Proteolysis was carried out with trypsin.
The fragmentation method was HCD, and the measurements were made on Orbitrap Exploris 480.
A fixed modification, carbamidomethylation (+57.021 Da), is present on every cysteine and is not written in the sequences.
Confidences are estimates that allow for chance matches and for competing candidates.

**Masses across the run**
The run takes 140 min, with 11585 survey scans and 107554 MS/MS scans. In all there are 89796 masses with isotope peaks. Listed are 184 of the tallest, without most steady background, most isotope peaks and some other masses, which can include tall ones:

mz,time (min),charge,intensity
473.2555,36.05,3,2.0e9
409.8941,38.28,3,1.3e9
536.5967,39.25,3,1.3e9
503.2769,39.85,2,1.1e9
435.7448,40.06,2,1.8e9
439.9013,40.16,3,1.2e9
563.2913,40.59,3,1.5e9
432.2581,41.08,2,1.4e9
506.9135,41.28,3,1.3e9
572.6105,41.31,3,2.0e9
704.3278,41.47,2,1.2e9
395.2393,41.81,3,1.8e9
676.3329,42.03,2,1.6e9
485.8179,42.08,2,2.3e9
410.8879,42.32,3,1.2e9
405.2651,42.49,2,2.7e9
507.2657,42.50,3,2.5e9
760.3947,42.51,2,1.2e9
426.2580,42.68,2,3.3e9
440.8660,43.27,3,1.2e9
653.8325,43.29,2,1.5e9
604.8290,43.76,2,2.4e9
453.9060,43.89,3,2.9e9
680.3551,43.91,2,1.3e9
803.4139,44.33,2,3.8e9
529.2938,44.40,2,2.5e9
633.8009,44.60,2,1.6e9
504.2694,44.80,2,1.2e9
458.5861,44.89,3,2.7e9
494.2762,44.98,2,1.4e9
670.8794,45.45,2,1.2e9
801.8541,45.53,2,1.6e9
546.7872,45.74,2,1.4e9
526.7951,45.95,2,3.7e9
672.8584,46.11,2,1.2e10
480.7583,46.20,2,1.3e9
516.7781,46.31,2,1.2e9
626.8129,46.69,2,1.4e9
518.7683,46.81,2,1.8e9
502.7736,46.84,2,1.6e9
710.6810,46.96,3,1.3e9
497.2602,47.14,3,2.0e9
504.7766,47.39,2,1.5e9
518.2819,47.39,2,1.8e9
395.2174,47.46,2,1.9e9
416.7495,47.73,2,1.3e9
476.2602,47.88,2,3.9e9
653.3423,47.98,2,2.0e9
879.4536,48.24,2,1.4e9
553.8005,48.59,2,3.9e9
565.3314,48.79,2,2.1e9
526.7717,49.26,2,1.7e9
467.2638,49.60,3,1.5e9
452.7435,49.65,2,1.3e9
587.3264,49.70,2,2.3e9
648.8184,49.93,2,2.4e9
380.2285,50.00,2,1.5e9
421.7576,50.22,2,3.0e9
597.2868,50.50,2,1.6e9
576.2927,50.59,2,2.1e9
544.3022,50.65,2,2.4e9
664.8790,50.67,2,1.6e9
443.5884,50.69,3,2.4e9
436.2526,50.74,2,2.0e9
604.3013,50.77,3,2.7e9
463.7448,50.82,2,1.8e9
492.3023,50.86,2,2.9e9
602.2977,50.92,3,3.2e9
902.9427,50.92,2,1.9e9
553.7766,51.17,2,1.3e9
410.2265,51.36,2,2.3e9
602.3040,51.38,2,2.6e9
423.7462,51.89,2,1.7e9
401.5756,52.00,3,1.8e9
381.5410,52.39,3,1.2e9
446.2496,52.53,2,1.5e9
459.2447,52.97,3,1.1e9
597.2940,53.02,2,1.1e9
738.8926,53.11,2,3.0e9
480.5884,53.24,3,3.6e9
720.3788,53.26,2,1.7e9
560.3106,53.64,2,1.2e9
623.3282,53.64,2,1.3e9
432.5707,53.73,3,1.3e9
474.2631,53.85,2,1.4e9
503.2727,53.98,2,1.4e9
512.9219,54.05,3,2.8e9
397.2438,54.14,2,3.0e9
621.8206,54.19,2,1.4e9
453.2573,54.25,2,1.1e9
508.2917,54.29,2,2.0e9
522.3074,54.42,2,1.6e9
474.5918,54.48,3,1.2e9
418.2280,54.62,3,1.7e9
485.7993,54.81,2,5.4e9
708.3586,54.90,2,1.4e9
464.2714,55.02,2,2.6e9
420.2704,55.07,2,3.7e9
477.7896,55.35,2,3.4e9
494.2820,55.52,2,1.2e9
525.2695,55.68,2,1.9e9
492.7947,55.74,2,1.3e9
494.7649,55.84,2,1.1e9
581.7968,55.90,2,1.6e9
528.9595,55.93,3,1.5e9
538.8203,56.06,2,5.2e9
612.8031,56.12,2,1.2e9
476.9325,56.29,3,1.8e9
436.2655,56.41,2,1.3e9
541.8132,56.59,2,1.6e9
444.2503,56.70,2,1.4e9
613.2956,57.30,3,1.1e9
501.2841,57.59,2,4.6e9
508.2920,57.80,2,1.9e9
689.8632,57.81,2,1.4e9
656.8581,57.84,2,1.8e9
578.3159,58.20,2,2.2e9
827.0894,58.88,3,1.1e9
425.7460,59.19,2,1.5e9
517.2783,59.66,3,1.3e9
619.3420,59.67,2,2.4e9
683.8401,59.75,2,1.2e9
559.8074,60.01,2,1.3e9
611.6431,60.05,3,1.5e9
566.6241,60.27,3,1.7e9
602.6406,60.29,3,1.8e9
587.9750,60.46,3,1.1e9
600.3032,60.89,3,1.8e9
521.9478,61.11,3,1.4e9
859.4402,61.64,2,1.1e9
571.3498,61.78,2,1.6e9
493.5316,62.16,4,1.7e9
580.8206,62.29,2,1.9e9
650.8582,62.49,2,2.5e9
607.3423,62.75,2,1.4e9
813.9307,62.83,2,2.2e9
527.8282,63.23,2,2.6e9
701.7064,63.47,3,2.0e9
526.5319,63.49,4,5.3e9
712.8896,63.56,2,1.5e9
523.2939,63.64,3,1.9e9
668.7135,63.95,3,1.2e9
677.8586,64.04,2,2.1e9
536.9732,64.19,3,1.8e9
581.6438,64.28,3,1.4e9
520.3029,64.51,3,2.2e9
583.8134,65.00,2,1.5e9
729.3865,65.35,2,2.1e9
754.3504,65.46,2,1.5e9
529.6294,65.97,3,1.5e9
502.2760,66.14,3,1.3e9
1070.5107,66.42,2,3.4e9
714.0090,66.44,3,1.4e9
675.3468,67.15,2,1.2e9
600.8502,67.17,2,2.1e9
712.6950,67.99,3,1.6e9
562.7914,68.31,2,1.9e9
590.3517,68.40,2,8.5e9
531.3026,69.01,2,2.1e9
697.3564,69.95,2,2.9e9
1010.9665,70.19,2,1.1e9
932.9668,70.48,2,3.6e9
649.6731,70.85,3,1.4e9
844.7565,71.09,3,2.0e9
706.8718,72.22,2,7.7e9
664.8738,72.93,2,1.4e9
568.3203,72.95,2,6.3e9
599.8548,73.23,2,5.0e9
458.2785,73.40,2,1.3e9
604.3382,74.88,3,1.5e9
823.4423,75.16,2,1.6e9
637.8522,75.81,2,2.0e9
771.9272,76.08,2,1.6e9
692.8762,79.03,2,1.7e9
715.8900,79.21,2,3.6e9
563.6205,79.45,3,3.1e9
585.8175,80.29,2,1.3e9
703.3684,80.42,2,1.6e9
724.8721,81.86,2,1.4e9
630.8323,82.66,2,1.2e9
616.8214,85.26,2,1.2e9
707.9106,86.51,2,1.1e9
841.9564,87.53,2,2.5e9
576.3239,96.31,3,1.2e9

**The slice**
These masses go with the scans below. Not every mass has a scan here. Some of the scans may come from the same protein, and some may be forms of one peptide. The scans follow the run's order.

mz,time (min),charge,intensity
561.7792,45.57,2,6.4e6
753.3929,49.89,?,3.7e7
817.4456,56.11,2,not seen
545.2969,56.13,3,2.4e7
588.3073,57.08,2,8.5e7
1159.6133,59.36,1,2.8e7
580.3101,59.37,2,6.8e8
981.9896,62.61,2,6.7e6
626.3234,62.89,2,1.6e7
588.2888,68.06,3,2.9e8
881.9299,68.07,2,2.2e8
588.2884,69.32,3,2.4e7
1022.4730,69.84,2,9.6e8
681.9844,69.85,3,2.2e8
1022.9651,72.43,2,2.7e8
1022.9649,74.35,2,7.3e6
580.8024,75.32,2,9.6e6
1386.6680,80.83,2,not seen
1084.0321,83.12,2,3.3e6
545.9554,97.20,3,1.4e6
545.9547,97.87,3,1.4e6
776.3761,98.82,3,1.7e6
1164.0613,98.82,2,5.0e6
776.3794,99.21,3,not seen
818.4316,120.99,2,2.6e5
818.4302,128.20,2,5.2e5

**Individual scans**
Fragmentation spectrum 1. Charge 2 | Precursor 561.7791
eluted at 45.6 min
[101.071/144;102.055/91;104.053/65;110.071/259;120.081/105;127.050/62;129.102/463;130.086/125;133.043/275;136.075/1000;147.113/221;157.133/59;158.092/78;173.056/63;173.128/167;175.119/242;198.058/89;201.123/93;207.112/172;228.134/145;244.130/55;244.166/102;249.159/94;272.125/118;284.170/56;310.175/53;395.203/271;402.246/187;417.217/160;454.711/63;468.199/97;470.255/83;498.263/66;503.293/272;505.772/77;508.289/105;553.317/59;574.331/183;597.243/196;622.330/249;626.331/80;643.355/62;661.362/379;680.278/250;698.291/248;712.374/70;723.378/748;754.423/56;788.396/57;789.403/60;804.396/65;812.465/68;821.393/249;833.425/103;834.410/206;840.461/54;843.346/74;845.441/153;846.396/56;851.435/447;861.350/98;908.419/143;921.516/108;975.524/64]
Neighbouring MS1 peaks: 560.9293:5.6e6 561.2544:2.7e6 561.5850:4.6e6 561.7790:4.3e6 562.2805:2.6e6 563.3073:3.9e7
Explained peaks: 136.075 (Imm-Y) | 723.378 (y6) | 851.435 (y7) | 395.203 (y3) | 622.330 (y5) | 175.119 (y1) | 834.410 (y7-NH3) | 417.217 (y7-H2O^2) | 101.071 (Imm-Q) | 272.125 (b3) | 508.289 (y4) | 833.425 (y7-H2O) | 158.092 (y1-NH3) | 173.056 (b2) | 244.130 (a3)
Interpretation: GDVQTNLGYR [firm]
Protein: Glutamate dehydrogenase (DWX27_17515, A0A3E4KQC1, Bacteroides intestinalis)

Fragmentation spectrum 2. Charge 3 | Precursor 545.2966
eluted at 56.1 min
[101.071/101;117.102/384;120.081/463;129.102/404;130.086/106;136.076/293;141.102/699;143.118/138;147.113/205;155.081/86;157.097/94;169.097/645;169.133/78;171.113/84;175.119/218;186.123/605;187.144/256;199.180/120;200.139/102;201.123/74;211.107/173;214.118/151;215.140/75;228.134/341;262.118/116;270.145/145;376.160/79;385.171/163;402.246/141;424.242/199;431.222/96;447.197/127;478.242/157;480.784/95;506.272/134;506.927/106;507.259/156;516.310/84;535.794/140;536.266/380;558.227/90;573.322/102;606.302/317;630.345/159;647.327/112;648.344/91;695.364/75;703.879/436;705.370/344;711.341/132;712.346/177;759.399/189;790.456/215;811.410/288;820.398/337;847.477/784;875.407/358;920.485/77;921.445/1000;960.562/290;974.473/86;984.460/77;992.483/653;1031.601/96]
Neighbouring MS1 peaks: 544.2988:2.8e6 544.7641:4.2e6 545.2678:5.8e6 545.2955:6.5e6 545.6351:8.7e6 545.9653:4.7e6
Explained peaks: 847.477 (y8) | 120.081 (Imm-F) | 703.879 (y13^2) | 228.134 (b2) | 136.076 (Imm-Y) | 960.562 (y9) | 175.119 (y1) | 790.456 (y7) | 424.242 (y8^2) | 759.399 (y14-NH3^2) | 211.107 (b2-NH3) | 630.345 (y12^2) | 402.246 (y4) | 447.197 (internal FNNA) | 200.139 (a2) | 573.322 (y11^2) | 101.071 (Imm-Q) | 1031.601 (y10) | 480.784 (y9^2) | 376.160 (internal FNN) | 695.364 (y13-NH3^2)
Interpretation: VQFNNAIGPYKGGIR [firm]
Protein: Glutamate dehydrogenase (DWX27_17515, A0A3E4KQC1, Bacteroides intestinalis)

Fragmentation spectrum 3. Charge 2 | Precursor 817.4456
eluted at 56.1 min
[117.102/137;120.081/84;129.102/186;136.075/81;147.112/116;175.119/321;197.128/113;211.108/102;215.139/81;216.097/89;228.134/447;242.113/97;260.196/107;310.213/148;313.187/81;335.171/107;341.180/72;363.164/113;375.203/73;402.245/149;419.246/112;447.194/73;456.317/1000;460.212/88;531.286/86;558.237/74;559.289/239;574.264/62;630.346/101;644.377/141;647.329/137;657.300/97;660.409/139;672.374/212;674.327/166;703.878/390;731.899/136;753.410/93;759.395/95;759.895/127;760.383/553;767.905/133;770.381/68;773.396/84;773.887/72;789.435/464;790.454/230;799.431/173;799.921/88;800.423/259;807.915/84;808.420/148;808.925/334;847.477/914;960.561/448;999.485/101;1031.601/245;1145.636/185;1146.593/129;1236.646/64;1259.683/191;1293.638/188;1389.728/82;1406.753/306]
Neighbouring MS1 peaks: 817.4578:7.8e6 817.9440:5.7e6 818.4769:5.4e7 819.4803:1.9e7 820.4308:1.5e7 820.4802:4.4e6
Same neutral mass as scan 2, in a different charge state and at about the same time. Shared peaks include that scan's y1, y4, y7, y8, y9, y10, y12^2 and y13^2.
Explained peaks: 847.477 (y8) | 960.561 (y9) | 228.134 (b2) | 703.878 (y13^2) | 808.925 (precursor-NH3^2) | 175.119 (y1) | 1406.753 (y13) | 1031.601 (y10) | 790.454 (y7) | 1259.683 (y12) | 1145.636 (y11) | 674.327 (b6) | 402.245 (y4) | 767.905 (y14^2) | 759.895 (y14-NH3^2 M+1) | 211.108 (b2-NH3) | 630.346 (y12^2) | 657.300 (b6-NH3) | 759.395 (y14-NH3^2) | 120.081 (Imm-F) | 1389.728 (y13-NH3) | 136.075 (Imm-Y) | 375.203 (b3) | 447.194 (internal FNNA) | 770.381 (b7-NH3)
Interpretation: VQFNNAIGPYKGGIR [firm]
Protein: Glutamate dehydrogenase (DWX27_17515, A0A3E4KQC1, Bacteroides intestinalis)

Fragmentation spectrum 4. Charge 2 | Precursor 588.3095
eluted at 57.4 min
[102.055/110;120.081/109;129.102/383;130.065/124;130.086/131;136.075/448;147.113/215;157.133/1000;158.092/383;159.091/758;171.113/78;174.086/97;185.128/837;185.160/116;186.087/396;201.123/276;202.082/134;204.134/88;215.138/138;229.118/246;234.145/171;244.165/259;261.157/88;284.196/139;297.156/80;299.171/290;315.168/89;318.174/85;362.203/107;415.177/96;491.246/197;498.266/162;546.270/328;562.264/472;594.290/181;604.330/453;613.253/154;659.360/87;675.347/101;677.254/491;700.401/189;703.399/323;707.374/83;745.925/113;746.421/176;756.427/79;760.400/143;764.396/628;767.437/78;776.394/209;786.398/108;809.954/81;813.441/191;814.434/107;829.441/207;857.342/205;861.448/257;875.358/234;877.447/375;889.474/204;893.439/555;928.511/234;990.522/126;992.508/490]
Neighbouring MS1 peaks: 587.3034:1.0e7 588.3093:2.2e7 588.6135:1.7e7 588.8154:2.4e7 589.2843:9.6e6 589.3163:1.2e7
Explained peaks: 562.264 (y6) | 186.087 (b2) | 129.102 (y1-H2O) | 158.092 (a2) | 877.447 (y9) | 299.171 (b3) | 147.113 (y1) | 776.394 (y8) | 813.441 (y9-CH4SO) | 498.266 (y6-CH4SO) | 130.086 (y1-NH3) | 990.522 (y10) | 675.347 (y7) | 261.157 (y3) | 204.134 (y2) | 318.174 (y4)
Interpretation: NALTTLPM[+15.9949]GGGK [fair]
Protein: Glutamate dehydrogenase (DWX27_17515, A0A3E4KQC1, Bacteroides intestinalis), if the peptide is right

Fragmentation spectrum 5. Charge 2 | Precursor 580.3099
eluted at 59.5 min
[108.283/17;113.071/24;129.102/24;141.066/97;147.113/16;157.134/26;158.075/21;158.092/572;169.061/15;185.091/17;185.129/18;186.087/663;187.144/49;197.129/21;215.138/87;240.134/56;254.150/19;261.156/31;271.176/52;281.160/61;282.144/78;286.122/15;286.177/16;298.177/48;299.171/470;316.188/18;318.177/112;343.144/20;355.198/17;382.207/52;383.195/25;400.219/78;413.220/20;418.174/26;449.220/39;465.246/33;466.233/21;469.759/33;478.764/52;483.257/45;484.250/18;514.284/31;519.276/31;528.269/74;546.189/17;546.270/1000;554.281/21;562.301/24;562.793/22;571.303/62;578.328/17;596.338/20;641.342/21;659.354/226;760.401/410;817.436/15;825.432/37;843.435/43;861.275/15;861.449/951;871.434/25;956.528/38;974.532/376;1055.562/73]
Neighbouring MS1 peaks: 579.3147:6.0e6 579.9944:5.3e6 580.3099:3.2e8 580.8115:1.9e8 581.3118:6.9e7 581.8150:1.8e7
Explained peaks: 546.270 (y6) | 861.449 (y9) | 186.087 (b2) | 158.092 (a2) | 299.171 (b3) | 760.401 (y8) | 974.532 (y10) | 659.354 (y7) | 318.177 (y4) | 215.138 (internal LT) | 282.144 (b3-NH3) | 400.219 (b4) | 571.303 (precursor-H2O^2) | 281.160 (b3-H2O) | 478.764 (y10-H2O^2) | 271.176 (a3) | 382.207 (b4-H2O) | 187.144 (internal LT-CO) | 298.177 (internal LTT-H2O) | 483.257 (b5-H2O) | 843.435 (y9-H2O) | 449.220 (y5) | 956.528 (y10-H2O) | 261.156 (y3) | 514.284 (y11-H2O^2) | 157.134 (internal AL-CO) | 383.195 (b4-NH3) | 129.102 (y1-H2O) | 197.129 (internal LT-H2O) | 596.338 (b6-H2O) | 343.144 (internal PMGG) | 316.188 (internal LTT) | 185.129 (internal AL) | 286.177 (internal ALT) | 147.113 (y1) | 286.122 (internal PMG) | 169.061 (b2-NH3)
Interpretation: NALTTLPMGGGK [firm]
Protein: Glutamate dehydrogenase (DWX27_17515, A0A3E4KQC1, Bacteroides intestinalis)

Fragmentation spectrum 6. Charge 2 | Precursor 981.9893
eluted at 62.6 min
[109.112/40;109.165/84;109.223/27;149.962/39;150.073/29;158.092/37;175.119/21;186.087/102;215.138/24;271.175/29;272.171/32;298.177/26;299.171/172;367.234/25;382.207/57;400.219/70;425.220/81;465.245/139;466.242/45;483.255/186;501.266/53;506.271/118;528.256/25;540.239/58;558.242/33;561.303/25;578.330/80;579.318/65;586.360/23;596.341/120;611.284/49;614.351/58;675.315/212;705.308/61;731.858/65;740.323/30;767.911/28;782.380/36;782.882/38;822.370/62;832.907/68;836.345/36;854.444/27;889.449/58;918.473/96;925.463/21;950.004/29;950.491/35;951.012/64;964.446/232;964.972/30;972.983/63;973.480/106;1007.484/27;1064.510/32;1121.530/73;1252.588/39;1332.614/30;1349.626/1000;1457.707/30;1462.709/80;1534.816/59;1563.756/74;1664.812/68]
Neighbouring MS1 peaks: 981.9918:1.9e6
Compared with scan 5, this peptide measures about 803.36 Da heavier. The peaks in common include that scan's b2, b3 and b4. Shifted by that mass: scan 5's y3 to 1064.510 (y11 here), y4 to 1121.530 (y12 here), y6 to 1349.626 (y14 here), y7 to 1462.709 (y15 here), y8 to 1563.756 (y16 here).
Explained peaks: 1349.626 (y14) | 675.315 (y14^2) | 483.255 (b5-H2O) | 299.171 (b3) | 596.341 (b6-H2O) | 506.271 (y4) | 973.480 (precursor-NH3^2) | 186.087 (b2) | 1462.709 (y15) | 1563.756 (y16) | 1121.530 (y12) | 400.219 (b4) | 832.907 (y17^2) | 1664.812 (y17) | 731.858 (y15^2) | 972.983 (precursor-H2O^2) | 822.370 (y8) | 614.351 (b6) | 889.449 (y18^2) | 382.207 (b4-H2O) | 501.266 (b5) | 782.882 (y16^2 M+1) | 158.092 (a2) | 782.380 (y16^2) | 272.171 (y2) | 1064.510 (y11) | 1457.707 (b16) | 271.175 (a3) | 1007.484 (y10) | 528.256 (internal PMGGGK) | 215.138 (internal LT) | 175.119 (y1)
Interpretation: NALTTLPMGGGKGGSDFSPR [firm]
Protein: Glutamate dehydrogenase (DWX27_17515, A0A3E4KQC1, Bacteroides intestinalis)

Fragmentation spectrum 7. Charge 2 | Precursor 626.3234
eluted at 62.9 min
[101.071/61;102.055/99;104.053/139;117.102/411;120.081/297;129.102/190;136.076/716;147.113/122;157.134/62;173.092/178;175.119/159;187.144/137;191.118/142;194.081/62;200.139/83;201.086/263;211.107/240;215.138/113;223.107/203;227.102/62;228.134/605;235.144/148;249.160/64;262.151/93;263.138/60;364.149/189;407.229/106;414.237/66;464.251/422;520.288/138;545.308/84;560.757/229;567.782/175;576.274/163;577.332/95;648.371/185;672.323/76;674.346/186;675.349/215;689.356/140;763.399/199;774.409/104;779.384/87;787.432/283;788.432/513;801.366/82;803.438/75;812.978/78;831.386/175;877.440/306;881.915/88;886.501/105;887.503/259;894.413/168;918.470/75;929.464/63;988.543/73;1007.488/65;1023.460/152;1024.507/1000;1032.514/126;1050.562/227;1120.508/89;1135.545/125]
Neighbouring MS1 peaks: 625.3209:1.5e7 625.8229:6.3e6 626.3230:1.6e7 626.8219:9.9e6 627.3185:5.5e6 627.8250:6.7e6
Against scan 3, the neutral mass is about 382.24 Da lighter. The peaks in common include that scan's b2. Shifted by that mass: scan 3's y11 to 763.399 (y7 here), y12 to 877.440 (y8 here), y13 to 1024.507 (y9 here).
Explained peaks: 1024.507 (y9) | 136.076 (Imm-Y) | 228.134 (b2) | 464.251 (y4) | 877.440 (y8) | 120.081 (Imm-F) | 211.107 (b2-NH3) | 763.399 (y7) | 129.102 (y1-H2O) | 648.371 (y6) | 1135.545 (y10-NH3) | 147.113 (y1) | 407.229 (y3) | 577.332 (y5) | 200.139 (a2) | 1007.488 (y9-NH3) | 101.071 (Imm-Q)
Interpretation: VQFNN[+0.9840]AIGPYK [firm]
Protein: Glutamate dehydrogenase (DWX27_17515, A0A3E4KQC1, Bacteroides intestinalis)

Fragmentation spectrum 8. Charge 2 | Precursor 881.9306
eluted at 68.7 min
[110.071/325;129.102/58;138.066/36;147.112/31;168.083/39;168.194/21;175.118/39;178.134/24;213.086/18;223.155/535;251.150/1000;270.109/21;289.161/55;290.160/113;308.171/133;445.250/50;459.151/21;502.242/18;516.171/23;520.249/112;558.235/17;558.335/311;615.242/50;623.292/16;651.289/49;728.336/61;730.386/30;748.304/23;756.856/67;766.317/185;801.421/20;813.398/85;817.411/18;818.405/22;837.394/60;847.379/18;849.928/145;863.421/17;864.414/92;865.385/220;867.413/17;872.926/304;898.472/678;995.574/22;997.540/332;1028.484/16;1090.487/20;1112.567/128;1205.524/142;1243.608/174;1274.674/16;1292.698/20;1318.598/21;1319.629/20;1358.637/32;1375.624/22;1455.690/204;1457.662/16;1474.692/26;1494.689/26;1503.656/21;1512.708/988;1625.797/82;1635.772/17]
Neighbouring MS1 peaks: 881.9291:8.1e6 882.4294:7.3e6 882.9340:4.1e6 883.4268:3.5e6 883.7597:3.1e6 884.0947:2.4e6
Explained peaks: 251.150 (b2) | 1512.708 (y16) | 898.472 (y10) | 223.155 (a2) | 997.540 (y11) | 110.071 (Imm-H) | 558.335 (y6) | 872.926 (precursor-H2O^2) | 865.385 (b8) | 1455.690 (y15) | 766.317 (b7) | 1243.608 (y13) | 1205.524 (b12) | 308.171 (b3) | 1112.567 (y12) | 290.160 (b3-H2O) | 520.249 (b5) | 813.398 (y17^2) | 1625.797 (y17) | 756.856 (y16^2) | 837.394 (a8) | 289.161 (y3) | 445.250 (y5) | 651.289 (b6) | 175.118 (y1) | 1358.637 (y14) | 730.386 (y8) | 1494.689 (y16-H2O) | 1474.692 (b15) | 748.304 (b7-H2O) | 1375.624 (b14) | 1318.598 (b13) | 270.109 (internal GPD) | 459.151 (internal PDMD) | 801.421 (y9) | 1090.487 (b11) | 502.242 (b5-H2O) | 847.379 (b8-H2O) | 213.086 (internal PD) | 623.292 (a6)
Interpretation: HLGPDMDVPAGDIGVGGR [firm]
Protein: Glutamate dehydrogenase (DWX27_17515, A0A3E4KQC1, Bacteroides intestinalis)

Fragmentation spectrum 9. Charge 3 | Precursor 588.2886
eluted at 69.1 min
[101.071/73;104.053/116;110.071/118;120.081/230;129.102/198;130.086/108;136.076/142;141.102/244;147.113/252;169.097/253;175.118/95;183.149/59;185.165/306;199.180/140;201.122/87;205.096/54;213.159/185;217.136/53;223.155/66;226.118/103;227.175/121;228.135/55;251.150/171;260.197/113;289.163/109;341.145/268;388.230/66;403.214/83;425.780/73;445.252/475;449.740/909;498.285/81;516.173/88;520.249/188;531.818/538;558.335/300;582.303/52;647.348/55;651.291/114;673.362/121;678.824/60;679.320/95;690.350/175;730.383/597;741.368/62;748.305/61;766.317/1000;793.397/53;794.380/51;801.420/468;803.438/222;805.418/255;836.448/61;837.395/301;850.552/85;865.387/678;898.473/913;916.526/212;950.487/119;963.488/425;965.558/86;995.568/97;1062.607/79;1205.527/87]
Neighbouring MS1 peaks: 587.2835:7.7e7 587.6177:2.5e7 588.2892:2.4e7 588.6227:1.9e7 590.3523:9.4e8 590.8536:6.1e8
Same neutral mass as scan 8, at another charge and at about the same time. Shared peaks include scan 8's b12, y1, y3, y5, y6, y8, y9 and y10.
Explained peaks: 766.317 (b7) | 898.473 (y10) | 449.740 (y10^2) | 865.387 (b8) | 730.383 (y8) | 445.252 (y5) | 801.420 (y9) | 837.395 (a8) | 558.335 (y6) | 341.145 (internal PAGD) | 169.097 (internal PA) | 141.102 (internal PA-CO) | 520.249 (b5) | 251.150 (b2) | 673.362 (y7) | 110.071 (Imm-H) | 104.053 (Imm-M) | 651.291 (b6) | 289.163 (y3) | 226.118 (internal PAG) | 679.320 (b14-H2O^2) | 175.118 (y1) | 1205.527 (b12) | 388.230 (y4) | 223.155 (a2) | 748.305 (b7-H2O)
Interpretation: HLGPDMDVPAGDIGVGGR [firm]
Protein: Glutamate dehydrogenase (DWX27_17515, A0A3E4KQC1, Bacteroides intestinalis)

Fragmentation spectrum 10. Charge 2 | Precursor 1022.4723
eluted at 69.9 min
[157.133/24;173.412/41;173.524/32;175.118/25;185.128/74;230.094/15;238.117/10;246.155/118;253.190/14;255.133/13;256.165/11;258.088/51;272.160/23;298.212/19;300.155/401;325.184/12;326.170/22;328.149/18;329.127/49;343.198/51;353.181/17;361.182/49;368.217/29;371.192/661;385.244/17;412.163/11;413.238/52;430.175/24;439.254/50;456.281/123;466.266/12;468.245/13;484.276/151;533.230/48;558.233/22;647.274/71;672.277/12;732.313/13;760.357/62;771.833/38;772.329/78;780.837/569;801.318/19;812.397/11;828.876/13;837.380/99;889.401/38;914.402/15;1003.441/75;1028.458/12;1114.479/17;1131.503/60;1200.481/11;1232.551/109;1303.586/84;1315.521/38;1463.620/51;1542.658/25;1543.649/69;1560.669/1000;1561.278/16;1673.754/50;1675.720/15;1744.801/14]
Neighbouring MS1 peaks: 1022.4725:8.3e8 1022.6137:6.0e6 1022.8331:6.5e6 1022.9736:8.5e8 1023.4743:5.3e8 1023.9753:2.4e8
Explained peaks: 1560.669 (y14) | 371.192 (b4) | 780.837 (y14^2) | 300.155 (b3) | 484.276 (b5) | 456.281 (a5) | 246.155 (y2) | 1232.551 (y11) | 837.380 (y15^2) | 1303.586 (y12) | 772.329 (y14-NH3^2) | 1003.441 (y9) | 185.128 (internal IA) | 647.274 (y6) | 1543.649 (y14-NH3) | 760.357 (y7) | 1131.503 (y10) | 413.238 (internal DIAL) | 258.088 (internal PC) | 1463.620 (y13) | 343.198 (a4) | 1673.754 (y15) | 329.127 (internal PCA) | 361.182 (y3) | 533.230 (y5) | 889.401 (y8) | 771.833 (y14-H2O^2) | 1542.658 (y14-H2O) | 175.118 (y1) | 430.175 (internal PCAT) | 157.133 (internal IA-CO) | 272.160 (a3) | 558.233 (internal PCATQ) | 298.212 (internal IAL) | 353.181 (b4-H2O) | 1114.479 (y10-NH3) | 230.094 (internal PC-CO) | 1744.801 (y16) | 732.313 (y13^2) | 466.266 (b5-H2O) | 672.277 (internal PCATQN) | 812.397 (b8)
Interpretation: ADIALPCATQNELNGDDAR [firm]
Protein: Glutamate dehydrogenase (DWX27_17515, A0A3E4KQC1, Bacteroides intestinalis)

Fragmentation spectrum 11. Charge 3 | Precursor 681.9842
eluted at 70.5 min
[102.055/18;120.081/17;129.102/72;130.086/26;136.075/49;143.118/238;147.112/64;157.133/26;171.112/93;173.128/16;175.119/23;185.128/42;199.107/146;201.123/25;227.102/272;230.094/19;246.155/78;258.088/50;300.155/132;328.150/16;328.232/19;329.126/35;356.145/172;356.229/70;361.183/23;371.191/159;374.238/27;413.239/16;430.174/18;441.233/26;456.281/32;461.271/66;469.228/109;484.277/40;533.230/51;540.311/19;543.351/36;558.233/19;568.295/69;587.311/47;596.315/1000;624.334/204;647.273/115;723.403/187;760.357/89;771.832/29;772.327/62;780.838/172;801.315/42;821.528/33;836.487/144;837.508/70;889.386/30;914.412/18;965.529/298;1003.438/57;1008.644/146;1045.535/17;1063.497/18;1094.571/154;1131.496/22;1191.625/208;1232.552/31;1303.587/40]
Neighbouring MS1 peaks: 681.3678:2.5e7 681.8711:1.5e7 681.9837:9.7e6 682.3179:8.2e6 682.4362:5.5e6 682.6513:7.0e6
The same neutral mass as scan 10, in a different charge state. The peaks in common include scan 10's y5, y6, y7, y9, y10, y11, y12 and y14^2.
Explained peaks: 780.838 (y14^2) | 371.191 (b4) | 300.155 (b3) | 647.273 (y6) | 760.357 (y7) | 246.155 (y2) | 772.327 (y14-NH3^2) | 1003.438 (y9) | 533.230 (y5) | 484.277 (b5) | 1303.587 (y12) | 329.126 (internal PCA) | 456.281 (a5) | 1232.552 (y11) | 771.832 (y14-H2O^2) | 175.119 (y1) | 361.183 (y3) | 1131.496 (y10) | 558.233 (internal PCATQ) | 230.094 (y4-NH3^2) | 430.174 (internal PCAT) | 102.055 (Imm-E) | 413.239 (internal DIAL)
Interpretation: ADIALPCATQNELNGDDAR [firm]
Protein: Glutamate dehydrogenase (DWX27_17515, A0A3E4KQC1, Bacteroides intestinalis)
Probably co-isolated: AVPEELVYSGGLK/2 at m/z 681.37, with 147.112 (y1) | 171.112 (b2) | 374.238 (y4) | 461.271 (y5) | 624.334 (y6) | 723.403 (y7) | 836.487 (y8) | 965.529 (y9) | 1094.571 (y10) | 1191.625 (y11)

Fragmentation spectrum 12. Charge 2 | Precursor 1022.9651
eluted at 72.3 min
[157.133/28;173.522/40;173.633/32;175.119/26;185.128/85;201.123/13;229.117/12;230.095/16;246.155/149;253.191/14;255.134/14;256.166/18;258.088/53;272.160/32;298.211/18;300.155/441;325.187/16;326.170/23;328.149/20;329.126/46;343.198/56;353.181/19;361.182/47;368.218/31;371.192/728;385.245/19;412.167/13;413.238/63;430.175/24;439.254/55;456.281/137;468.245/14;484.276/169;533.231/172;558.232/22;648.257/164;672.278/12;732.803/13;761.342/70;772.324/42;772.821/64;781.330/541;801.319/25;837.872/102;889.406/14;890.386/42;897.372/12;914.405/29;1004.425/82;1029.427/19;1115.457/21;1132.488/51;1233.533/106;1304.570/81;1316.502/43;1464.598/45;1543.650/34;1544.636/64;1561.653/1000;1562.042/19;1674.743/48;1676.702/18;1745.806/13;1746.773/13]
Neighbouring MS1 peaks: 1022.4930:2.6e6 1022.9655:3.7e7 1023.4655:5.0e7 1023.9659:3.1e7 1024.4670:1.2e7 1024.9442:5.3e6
Compared with scan 11, the neutral mass is about 0.98 Da heavier. The peaks in common include that scan's b3, b4, b5, y1, y2, y3 and y5. Moved by the same mass: that scan's y6 to 648.257, y7 to 761.342, y9 to 1004.425, y10 to 1132.488, y11 to 1233.533.
Explained peaks: 1561.653 (y14) | 371.192 (b4) | 781.330 (y14^2) | 300.155 (b3) | 533.231 (y5) | 484.276 (b5) | 648.257 (y6) | 246.155 (y2) | 456.281 (a5) | 1233.533 (y11) | 837.872 (y15^2) | 185.128 (internal IA) | 1004.425 (y9) | 1304.570 (y12) | 761.342 (y7) | 772.821 (y14-NH3^2) | 1544.636 (y14-NH3) | 413.238 (internal DIAL) | 343.198 (a4) | 258.088 (internal PC) | 1132.488 (y10) | 1674.743 (y15) | 361.182 (y3) | 329.126 (internal PCA) | 1464.598 (y13) | 890.386 (y8) | 772.324 (y14-H2O^2) | 1543.650 (y14-H2O) | 272.160 (a3) | 157.133 (internal IA-CO) | 175.119 (y1) | 430.175 (internal PCAT) | 558.232 (y10-NH3^2) | 1115.457 (y10-NH3) | 353.181 (b4-H2O) | 298.211 (internal IAL) | 230.095 (internal PC-CO) | 201.123 (internal DI-CO) | 732.803 (y13^2) | 672.278 (internal PCATQN) | 229.117 (internal DI)
Interpretation: ADIALPCATQNELN[+0.9840]GDDAR [firm]
Protein: Glutamate dehydrogenase (DWX27_17515, A0A3E4KQC1, Bacteroides intestinalis)

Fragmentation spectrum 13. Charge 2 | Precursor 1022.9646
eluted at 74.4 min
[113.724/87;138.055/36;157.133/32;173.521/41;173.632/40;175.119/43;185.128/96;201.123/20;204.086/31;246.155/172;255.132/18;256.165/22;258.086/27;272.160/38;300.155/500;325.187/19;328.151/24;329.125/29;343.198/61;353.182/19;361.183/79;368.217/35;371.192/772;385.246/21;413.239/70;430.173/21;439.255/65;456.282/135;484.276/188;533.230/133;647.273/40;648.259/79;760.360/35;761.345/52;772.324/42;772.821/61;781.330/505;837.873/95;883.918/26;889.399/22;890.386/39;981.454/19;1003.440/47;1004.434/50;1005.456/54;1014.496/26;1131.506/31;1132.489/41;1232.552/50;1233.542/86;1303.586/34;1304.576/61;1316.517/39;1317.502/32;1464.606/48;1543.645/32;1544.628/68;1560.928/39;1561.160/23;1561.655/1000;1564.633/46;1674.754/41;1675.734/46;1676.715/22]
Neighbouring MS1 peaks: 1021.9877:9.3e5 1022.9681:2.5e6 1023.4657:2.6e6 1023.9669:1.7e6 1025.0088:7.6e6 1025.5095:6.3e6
The same precursor as scan 12, but 2 min later. Shared peaks include that scan's y10, y11, y12, y13, y14, y14^2, y15 and y15^2.
Explained peaks: 1561.655 (y14) | 371.192 (b4) | 781.330 (y14^2) | 300.155 (b3) | 484.276 (b5) | 246.155 (y2) | 456.282 (a5) | 533.230 (y5) | 185.128 (internal IA) | 837.873 (y15^2) | 1233.542 (y11) | 361.183 (y3) | 648.259 (y6) | 413.239 (internal DIAL) | 1544.628 (y14-NH3) | 772.821 (y14-NH3^2) | 343.198 (a4) | 1304.576 (y12) | 761.345 (y7) | 1004.434 (y9) | 1464.606 (y13) | 175.119 (y1) | 772.324 (y14-H2O^2) | 1132.489 (y10) | 1674.754 (y15) | 890.386 (y8) | 272.160 (a3) | 1543.645 (y14-H2O) | 157.133 (internal IA-CO) | 430.173 (internal PCAT) | 353.182 (b4-H2O)
Interpretation: ADIALPCATQNELN[+0.9840]GDDAR [good]
Protein: Glutamate dehydrogenase (DWX27_17515, A0A3E4KQC1, Bacteroides intestinalis)

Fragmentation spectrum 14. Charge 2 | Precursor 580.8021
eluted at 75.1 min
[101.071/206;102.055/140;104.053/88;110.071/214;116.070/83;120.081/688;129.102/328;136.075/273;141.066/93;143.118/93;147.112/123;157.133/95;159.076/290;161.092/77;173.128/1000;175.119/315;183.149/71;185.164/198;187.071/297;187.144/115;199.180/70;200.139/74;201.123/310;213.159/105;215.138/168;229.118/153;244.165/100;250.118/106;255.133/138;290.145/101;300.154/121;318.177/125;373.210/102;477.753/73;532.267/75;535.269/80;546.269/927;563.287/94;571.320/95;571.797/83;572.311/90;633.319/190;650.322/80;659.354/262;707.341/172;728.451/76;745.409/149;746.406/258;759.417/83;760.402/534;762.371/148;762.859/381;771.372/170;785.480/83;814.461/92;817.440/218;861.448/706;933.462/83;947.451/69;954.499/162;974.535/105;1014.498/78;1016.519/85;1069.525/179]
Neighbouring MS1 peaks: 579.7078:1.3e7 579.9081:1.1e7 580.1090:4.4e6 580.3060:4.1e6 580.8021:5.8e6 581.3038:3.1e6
Relative to scan 5, the neutral mass is about 0.98 Da heavier. Recurring here: scan 5's y1, y4, y6, y7, y8, y9 and y10. Moved by the same mass: that scan's b2 to 187.071, b3 to 300.154.
Explained peaks: 546.269 (y6) | 861.448 (y9) | 760.402 (y8) | 129.102 (y1-H2O) | 187.071 (b2) | 159.076 (a2) | 659.354 (y7) | 318.177 (y4) | 147.112 (y1) | 300.154 (b3) | 974.535 (y10) | 104.053 (Imm-M) | 571.797 (precursor-H2O^2) | 1014.498 (b11)
Interpretation: N[+0.9840]ALTTLPMGGGK [good]
Protein: Glutamate dehydrogenase (DWX27_17515, A0A3E4KQC1, Bacteroides intestinalis)

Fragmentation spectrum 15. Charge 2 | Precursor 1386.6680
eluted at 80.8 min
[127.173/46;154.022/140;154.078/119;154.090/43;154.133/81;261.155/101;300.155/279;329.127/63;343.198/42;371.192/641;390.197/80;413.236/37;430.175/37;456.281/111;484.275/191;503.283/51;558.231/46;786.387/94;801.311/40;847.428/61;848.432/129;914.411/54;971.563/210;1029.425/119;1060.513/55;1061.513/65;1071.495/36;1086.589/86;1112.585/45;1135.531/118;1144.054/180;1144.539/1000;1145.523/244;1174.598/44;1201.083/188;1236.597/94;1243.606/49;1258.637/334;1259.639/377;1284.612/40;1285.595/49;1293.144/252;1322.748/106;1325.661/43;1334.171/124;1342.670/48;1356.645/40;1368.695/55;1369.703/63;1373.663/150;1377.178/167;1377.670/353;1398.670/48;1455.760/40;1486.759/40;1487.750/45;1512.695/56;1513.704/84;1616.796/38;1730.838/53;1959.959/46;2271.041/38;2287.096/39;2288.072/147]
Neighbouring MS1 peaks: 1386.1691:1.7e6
Explained peaks: 371.192 (b4) | 1259.639 (y11 M+1) | 1258.637 (y11) | 300.155 (b3) | 971.563 (y8) | 484.275 (b5) | 1373.663 (y12) | 456.281 (a5) | 261.155 (y2) | 1086.589 (y9) | 1513.704 (b14 M+1) | 390.197 (y3) | 329.127 (internal PCA) | 1512.695 (b14) | 503.283 (y4) | 558.231 (internal PCATQ) | 1487.750 (y13 M+1) | 343.198 (a4) | 1486.759 (y13) | 1356.645 (y12-NH3) | 430.175 (internal PCAT) | 413.236 (internal DIAL)
Interpretation: ADIALPCATQNELN[+0.9840]GDDARQLIENK picked at isotope +2 [good]
Protein: Glutamate dehydrogenase (DWX27_17515, A0A3E4KQC1, Bacteroides intestinalis)

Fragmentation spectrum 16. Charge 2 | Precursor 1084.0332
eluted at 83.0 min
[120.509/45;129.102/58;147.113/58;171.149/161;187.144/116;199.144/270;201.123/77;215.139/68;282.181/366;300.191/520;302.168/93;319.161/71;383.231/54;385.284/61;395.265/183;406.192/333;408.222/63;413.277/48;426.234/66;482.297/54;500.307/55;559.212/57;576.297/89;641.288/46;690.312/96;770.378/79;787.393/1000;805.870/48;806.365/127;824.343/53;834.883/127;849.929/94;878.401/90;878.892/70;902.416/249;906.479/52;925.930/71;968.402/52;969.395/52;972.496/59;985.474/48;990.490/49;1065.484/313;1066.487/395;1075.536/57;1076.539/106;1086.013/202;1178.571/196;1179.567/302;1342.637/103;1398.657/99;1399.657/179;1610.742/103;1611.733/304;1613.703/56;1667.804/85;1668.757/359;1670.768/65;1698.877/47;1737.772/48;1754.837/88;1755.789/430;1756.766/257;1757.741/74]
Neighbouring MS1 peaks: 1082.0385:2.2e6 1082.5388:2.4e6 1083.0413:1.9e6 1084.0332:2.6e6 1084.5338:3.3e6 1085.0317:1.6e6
Explained peaks: 787.393 (y8) | 300.191 (b3) | 1066.487 (y10 M+1) | 282.181 (b3-H2O) | 406.192 (y4) | 1065.484 (y10) | 199.144 (b2) | 902.416 (y9) | 1178.571 (y11) | 395.265 (b4-H2O) | 171.149 (a2) | 187.144 (internal TI-CO) | 1610.742 (y15) | 1398.657 (y13) | 576.297 (y6) | 201.123 (internal VT) | 925.930 (y18-NH3^2) | 319.161 (y3) | 215.139 (internal TI) | 385.284 (a4) | 147.113 (y1) | 129.102 (y1-H2O) | 500.307 (b5) | 482.297 (b5-H2O) | 805.870 (y15^2) | 413.277 (b4) | 1737.772 (y17-NH3)
Interpretation: VVTISGPDGYIYDPNGISGDK [firm]
Protein: Glutamate dehydrogenase (DWX27_17515, A0A3E4KQC1, Bacteroides intestinalis)

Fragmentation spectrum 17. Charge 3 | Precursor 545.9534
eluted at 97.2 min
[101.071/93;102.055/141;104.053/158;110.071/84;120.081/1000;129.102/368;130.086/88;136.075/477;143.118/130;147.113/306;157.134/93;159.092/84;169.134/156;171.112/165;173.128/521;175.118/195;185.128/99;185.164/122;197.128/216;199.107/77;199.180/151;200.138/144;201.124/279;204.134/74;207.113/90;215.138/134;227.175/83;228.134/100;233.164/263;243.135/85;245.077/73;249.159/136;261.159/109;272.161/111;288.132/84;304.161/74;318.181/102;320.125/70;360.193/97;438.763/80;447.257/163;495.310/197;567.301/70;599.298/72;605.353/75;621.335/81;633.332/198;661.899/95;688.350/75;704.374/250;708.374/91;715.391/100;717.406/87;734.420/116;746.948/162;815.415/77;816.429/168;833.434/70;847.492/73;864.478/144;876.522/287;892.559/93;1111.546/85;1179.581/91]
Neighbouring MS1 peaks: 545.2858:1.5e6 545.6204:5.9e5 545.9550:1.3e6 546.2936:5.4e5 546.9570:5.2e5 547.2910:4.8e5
Explained peaks: 120.081 (Imm-F) | 173.128 (a2) | 129.102 (y1-H2O) | 147.113 (y1) | 201.124 (b2) | 704.374 (y7) | 633.332 (y6) | 447.257 (y5) | 272.161 (b3) | 130.086 (y1-NH3) | 159.092 (Imm-W) | 815.415 (b9-H2O)
Interpretation: TVAVSGFGNVAWGAATK [good]
Protein: Glutamate dehydrogenase (DWX27_17515, A0A3E4KQC1, Bacteroides intestinalis)

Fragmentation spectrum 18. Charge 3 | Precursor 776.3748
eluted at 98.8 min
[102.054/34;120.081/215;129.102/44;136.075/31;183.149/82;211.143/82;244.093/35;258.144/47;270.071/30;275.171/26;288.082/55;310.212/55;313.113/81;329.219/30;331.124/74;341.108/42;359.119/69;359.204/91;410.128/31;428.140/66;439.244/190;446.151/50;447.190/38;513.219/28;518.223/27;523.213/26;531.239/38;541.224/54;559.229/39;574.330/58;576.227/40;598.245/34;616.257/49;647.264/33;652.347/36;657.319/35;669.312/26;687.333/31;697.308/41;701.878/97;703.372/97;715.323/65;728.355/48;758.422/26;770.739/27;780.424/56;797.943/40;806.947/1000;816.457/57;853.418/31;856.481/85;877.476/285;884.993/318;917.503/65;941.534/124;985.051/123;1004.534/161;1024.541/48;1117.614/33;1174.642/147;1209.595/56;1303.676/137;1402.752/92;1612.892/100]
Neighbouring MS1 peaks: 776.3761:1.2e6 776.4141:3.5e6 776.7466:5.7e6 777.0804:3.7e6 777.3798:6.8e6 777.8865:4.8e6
Explained peaks: 877.476 (y9) | 120.081 (Imm-F) | 439.244 (y9^2) | 313.113 (b4-NH3) | 428.140 (b5-NH3) | 780.424 (y8) | 541.224 (b6-NH3) | 1024.541 (y10) | 728.355 (b8) | 258.144 (y3-NH3) | 129.102 (y1-H2O) | 576.227 (internal PYADE) | 447.190 (internal PYAD) | 657.319 (b7) | 102.054 (Imm-E) | 136.075 (Imm-Y) | 275.171 (y3)
Interpretation: ASGNDIVAPYADEFPGSTFIAGK [good]
Protein: Glutamate dehydrogenase (DWX27_17515, A0A3E4KQC1, Bacteroides intestinalis)

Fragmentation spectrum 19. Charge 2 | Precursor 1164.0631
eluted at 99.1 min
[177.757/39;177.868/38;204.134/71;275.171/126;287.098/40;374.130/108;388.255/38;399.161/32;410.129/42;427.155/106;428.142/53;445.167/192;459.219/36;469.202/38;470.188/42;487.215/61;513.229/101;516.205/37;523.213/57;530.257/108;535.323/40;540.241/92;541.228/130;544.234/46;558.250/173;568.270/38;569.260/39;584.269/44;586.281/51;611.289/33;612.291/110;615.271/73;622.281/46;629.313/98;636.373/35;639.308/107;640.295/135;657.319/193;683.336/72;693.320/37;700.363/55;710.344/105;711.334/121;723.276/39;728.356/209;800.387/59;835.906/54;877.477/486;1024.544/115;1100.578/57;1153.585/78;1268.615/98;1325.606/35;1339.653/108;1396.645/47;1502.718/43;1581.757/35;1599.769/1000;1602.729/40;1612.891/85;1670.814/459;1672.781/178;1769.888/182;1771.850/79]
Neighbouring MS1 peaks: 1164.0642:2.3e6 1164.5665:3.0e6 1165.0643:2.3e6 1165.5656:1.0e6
Same neutral mass as scan 18, in a different charge state and at about the same time. Recurring here: that scan's b7, b8, y3, y9 and y10.
Explained peaks: 1599.769 (y15) | 877.477 (y9) | 1670.814 (y16) | 728.356 (b8) | 657.319 (b7) | 445.167 (b5) | 558.250 (b6) | 640.295 (b7-NH3) | 541.228 (b6-NH3) | 275.171 (y3) | 711.334 (b8-NH3) | 1024.544 (y10) | 1339.653 (y13) | 530.257 (a6) | 374.130 (internal SGND) | 639.308 (b7-H2O) | 427.155 (b5-H2O) | 710.344 (b8-H2O) | 1268.615 (y12) | 540.241 (b6-H2O) | 1153.585 (y11) | 204.134 (y2) | 800.387 (y15^2) | 700.363 (a8) | 835.906 (y16^2) | 428.142 (b5-NH3) | 1502.718 (y14) | 535.323 (y5) | 287.098 (internal GND) | 388.255 (y4) | 1581.757 (y15-H2O) | 636.373 (y6)
Interpretation: ASGNDIVAPYADEFPGSTFIAGK [firm]
Protein: Glutamate dehydrogenase (DWX27_17515, A0A3E4KQC1, Bacteroides intestinalis)

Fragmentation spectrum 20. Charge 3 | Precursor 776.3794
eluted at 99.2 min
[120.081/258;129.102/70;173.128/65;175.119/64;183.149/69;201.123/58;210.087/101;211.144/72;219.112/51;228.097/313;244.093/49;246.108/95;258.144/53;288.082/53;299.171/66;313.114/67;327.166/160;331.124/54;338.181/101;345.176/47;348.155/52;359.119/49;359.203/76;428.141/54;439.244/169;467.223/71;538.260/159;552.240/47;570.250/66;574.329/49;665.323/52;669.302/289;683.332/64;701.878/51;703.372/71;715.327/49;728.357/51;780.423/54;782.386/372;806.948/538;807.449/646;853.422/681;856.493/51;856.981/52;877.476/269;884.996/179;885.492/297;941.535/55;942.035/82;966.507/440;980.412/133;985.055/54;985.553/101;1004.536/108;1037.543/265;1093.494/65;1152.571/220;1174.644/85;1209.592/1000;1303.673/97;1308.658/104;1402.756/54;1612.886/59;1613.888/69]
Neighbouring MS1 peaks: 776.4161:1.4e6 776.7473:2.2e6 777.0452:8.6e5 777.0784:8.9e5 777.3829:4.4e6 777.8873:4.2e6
The same precursor as scan 18 and at about the same time. The peaks in common include that scan's b8, y8, y9 and y9^2.
Explained peaks: 877.476 (y9) | 120.081 (Imm-F) | 439.244 (y9^2) | 129.102 (y1-H2O) | 313.114 (b4-NH3) | 780.423 (y8) | 428.141 (b5-NH3) | 258.144 (y3-NH3) | 728.357 (b8)
Interpretation: ASGNDIVAPYADEFPGSTFIAGK [tentative]
Protein: Glutamate dehydrogenase (DWX27_17515, A0A3E4KQC1, Bacteroides intestinalis), if the peptide is right

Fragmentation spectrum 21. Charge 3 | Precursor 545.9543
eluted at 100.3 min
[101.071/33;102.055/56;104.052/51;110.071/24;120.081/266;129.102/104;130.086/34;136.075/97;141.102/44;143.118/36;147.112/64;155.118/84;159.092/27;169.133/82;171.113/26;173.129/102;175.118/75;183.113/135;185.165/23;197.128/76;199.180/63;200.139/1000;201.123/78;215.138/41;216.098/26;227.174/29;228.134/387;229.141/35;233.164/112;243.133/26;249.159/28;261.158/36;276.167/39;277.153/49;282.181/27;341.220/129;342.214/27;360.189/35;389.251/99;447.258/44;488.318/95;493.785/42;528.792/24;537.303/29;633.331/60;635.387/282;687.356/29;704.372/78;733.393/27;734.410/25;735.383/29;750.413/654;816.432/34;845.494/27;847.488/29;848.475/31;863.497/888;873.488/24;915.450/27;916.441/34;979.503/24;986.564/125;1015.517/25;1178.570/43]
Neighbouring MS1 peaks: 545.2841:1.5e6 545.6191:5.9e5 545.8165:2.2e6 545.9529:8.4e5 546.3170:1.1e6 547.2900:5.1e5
Same precursor as scan 17, but 3 min later. Shared peaks include that scan's b2, y1, y5, y6 and y7.
Explained peaks: 120.081 (Imm-F) | 183.113 (b2-H2O) | 129.102 (y1-H2O) | 173.129 (a2) | 201.123 (b2) | 704.372 (y7) | 147.112 (y1) | 633.331 (y6) | 447.258 (y5) | 130.086 (y1-NH3) | 159.092 (Imm-W) | 915.450 (b10-NH3)
Interpretation: TVAVSGFGNVAWGAATK [good]
Protein: Glutamate dehydrogenase (DWX27_17515, A0A3E4KQC1, Bacteroides intestinalis)
Probably co-isolated: NLLDFVITR/2 at m/z 545.82, with 175.118 (y1) | 228.134 (b2) | 276.167 (y2) | 341.220 (b3) | 389.251 (y3) | 488.318 (y4) | 635.387 (y5) | 750.413 (y6) | 863.497 (y7)

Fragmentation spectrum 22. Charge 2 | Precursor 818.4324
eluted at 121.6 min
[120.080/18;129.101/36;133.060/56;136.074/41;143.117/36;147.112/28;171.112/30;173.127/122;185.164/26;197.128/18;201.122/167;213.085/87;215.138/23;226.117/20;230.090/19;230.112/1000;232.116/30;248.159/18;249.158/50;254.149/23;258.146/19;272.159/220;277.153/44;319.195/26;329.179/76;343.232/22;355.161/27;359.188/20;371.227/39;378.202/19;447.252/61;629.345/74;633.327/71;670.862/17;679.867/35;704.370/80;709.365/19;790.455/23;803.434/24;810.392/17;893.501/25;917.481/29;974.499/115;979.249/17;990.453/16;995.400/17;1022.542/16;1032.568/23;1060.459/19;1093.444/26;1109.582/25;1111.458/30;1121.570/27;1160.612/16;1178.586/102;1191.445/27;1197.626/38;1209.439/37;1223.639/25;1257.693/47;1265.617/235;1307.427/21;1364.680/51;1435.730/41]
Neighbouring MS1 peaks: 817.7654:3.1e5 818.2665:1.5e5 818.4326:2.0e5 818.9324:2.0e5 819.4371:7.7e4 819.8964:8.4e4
The same neutral mass as scan 21, at another charge, but 21 min later. Shared peaks include scan 21's b2, y1, y5, y6 and y7.
Explained peaks: 1265.617 (y13) | 272.159 (b3) | 201.122 (b2) | 173.127 (a2) | 974.499 (y10) | 1178.586 (y12) | 704.370 (y7) | 633.327 (y6) | 447.252 (y5) | 1364.680 (y14) | 1435.730 (y15) | 371.227 (b4) | 129.101 (y1-H2O) | 917.481 (y9) | 147.112 (y1) | 1121.570 (y11) | 319.195 (y3) | 803.434 (y8) | 254.149 (b3-H2O) | 343.232 (a4) | 709.365 (y15-H2O^2) | 120.080 (Imm-F) | 248.159 (y2)
Interpretation: TVAVSGFGNVAWGAATK [good]
Protein: Glutamate dehydrogenase (DWX27_17515, A0A3E4KQC1, Bacteroides intestinalis)

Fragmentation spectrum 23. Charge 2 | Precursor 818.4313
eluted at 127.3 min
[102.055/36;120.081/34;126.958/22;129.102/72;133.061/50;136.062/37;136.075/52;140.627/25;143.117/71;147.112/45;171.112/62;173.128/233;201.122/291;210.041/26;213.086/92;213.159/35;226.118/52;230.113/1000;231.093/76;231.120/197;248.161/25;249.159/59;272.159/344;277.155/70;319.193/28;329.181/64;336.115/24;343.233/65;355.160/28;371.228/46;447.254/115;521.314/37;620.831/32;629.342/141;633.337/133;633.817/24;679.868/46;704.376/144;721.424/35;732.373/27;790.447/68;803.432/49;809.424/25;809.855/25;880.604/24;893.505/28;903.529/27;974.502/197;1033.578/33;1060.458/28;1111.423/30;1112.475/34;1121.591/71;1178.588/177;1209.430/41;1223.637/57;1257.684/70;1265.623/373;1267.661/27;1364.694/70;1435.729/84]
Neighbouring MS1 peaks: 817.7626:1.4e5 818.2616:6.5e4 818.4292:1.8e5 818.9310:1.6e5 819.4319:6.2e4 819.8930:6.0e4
The same precursor as scan 22, but 6 min later. The peaks in common include that scan's y6, y7, y8, y10, y12, y13, y14 and y15.
Explained peaks: 1265.623 (y13) | 272.159 (b3) | 201.122 (b2) | 173.128 (a2) | 974.502 (y10) | 1178.588 (y12) | 704.376 (y7) | 633.337 (y6) | 447.254 (y5) | 1435.729 (y15) | 129.102 (y1-H2O) | 143.117 (internal VA-CO) | 1364.694 (y14) | 343.233 (a4) | 171.112 (internal VA) | 803.432 (y8) | 371.228 (b4) | 147.112 (y1) | 120.081 (Imm-F) | 319.193 (y3) | 248.161 (y2) | 809.424 (precursor-H2O^2)
Interpretation: TVAVSGFGNVAWGAATK [firm]
Protein: Glutamate dehydrogenase (DWX27_17515, A0A3E4KQC1, Bacteroides intestinalis)

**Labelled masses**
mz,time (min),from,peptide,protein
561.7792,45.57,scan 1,GDVQTNLGYR,Glutamate dehydrogenase (A0A3E4KQC1)
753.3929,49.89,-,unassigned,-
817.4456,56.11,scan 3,VQFNNAIGPYKGGIR,Glutamate dehydrogenase (A0A3E4KQC1)
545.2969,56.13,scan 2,VQFNNAIGPYKGGIR,Glutamate dehydrogenase (A0A3E4KQC1)
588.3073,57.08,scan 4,NALTTLPM[+15.9949]GGGK (uncertain),"Glutamate dehydrogenase (A0A3E4KQC1), if the peptide is right"
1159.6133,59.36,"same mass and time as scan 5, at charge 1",NALTTLPMGGGK,Glutamate dehydrogenase (A0A3E4KQC1)
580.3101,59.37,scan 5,NALTTLPMGGGK,Glutamate dehydrogenase (A0A3E4KQC1)
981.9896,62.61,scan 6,NALTTLPMGGGKGGSDFSPR,Glutamate dehydrogenase (A0A3E4KQC1)
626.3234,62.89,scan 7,VQFNN[+0.9840]AIGPYK,Glutamate dehydrogenase (A0A3E4KQC1)
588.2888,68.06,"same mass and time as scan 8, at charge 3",HLGPDMDVPAGDIGVGGR,Glutamate dehydrogenase (A0A3E4KQC1)
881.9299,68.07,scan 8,HLGPDMDVPAGDIGVGGR,Glutamate dehydrogenase (A0A3E4KQC1)
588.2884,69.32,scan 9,HLGPDMDVPAGDIGVGGR,Glutamate dehydrogenase (A0A3E4KQC1)
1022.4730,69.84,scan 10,ADIALPCATQNELNGDDAR,Glutamate dehydrogenase (A0A3E4KQC1)
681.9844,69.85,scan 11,ADIALPCATQNELNGDDAR,Glutamate dehydrogenase (A0A3E4KQC1)
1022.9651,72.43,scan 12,ADIALPCATQNELN[+0.9840]GDDAR,Glutamate dehydrogenase (A0A3E4KQC1)
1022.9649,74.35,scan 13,ADIALPCATQNELN[+0.9840]GDDAR,Glutamate dehydrogenase (A0A3E4KQC1)
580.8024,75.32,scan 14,N[+0.9840]ALTTLPMGGGK,Glutamate dehydrogenase (A0A3E4KQC1)
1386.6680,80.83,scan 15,ADIALPCATQNELN[+0.9840]GDDARQLIENK picked at isotope +2,Glutamate dehydrogenase (A0A3E4KQC1)
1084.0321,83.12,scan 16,VVTISGPDGYIYDPNGISGDK,Glutamate dehydrogenase (A0A3E4KQC1)
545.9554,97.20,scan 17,TVAVSGFGNVAWGAATK,Glutamate dehydrogenase (A0A3E4KQC1)
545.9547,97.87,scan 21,TVAVSGFGNVAWGAATK,Glutamate dehydrogenase (A0A3E4KQC1)
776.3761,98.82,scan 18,ASGNDIVAPYADEFPGSTFIAGK,Glutamate dehydrogenase (A0A3E4KQC1)
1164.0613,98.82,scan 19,ASGNDIVAPYADEFPGSTFIAGK,Glutamate dehydrogenase (A0A3E4KQC1)
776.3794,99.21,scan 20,ASGNDIVAPYADEFPGSTFIAGK (uncertain),"Glutamate dehydrogenase (A0A3E4KQC1), if the peptide is right"
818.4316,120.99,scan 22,TVAVSGFGNVAWGAATK,Glutamate dehydrogenase (A0A3E4KQC1)
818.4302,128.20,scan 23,TVAVSGFGNVAWGAATK,Glutamate dehydrogenase (A0A3E4KQC1)

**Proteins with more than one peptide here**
- Scans 1, 2, 3, 5, 6, 7, 8, 9, 10, 11, 12, 13, 14, 15, 16, 17, 18, 19, 21, 22 and 23: 11 peptides of Glutamate dehydrogenase (DWX27_17515, A0A3E4KQC1, Bacteroides intestinalis). These scans cover residues 68-92, 113-132, 153-170, 230-246, 254-274, 283-305 and 312-336 of its 445 residues. Scans 4 and 20 may belong here too.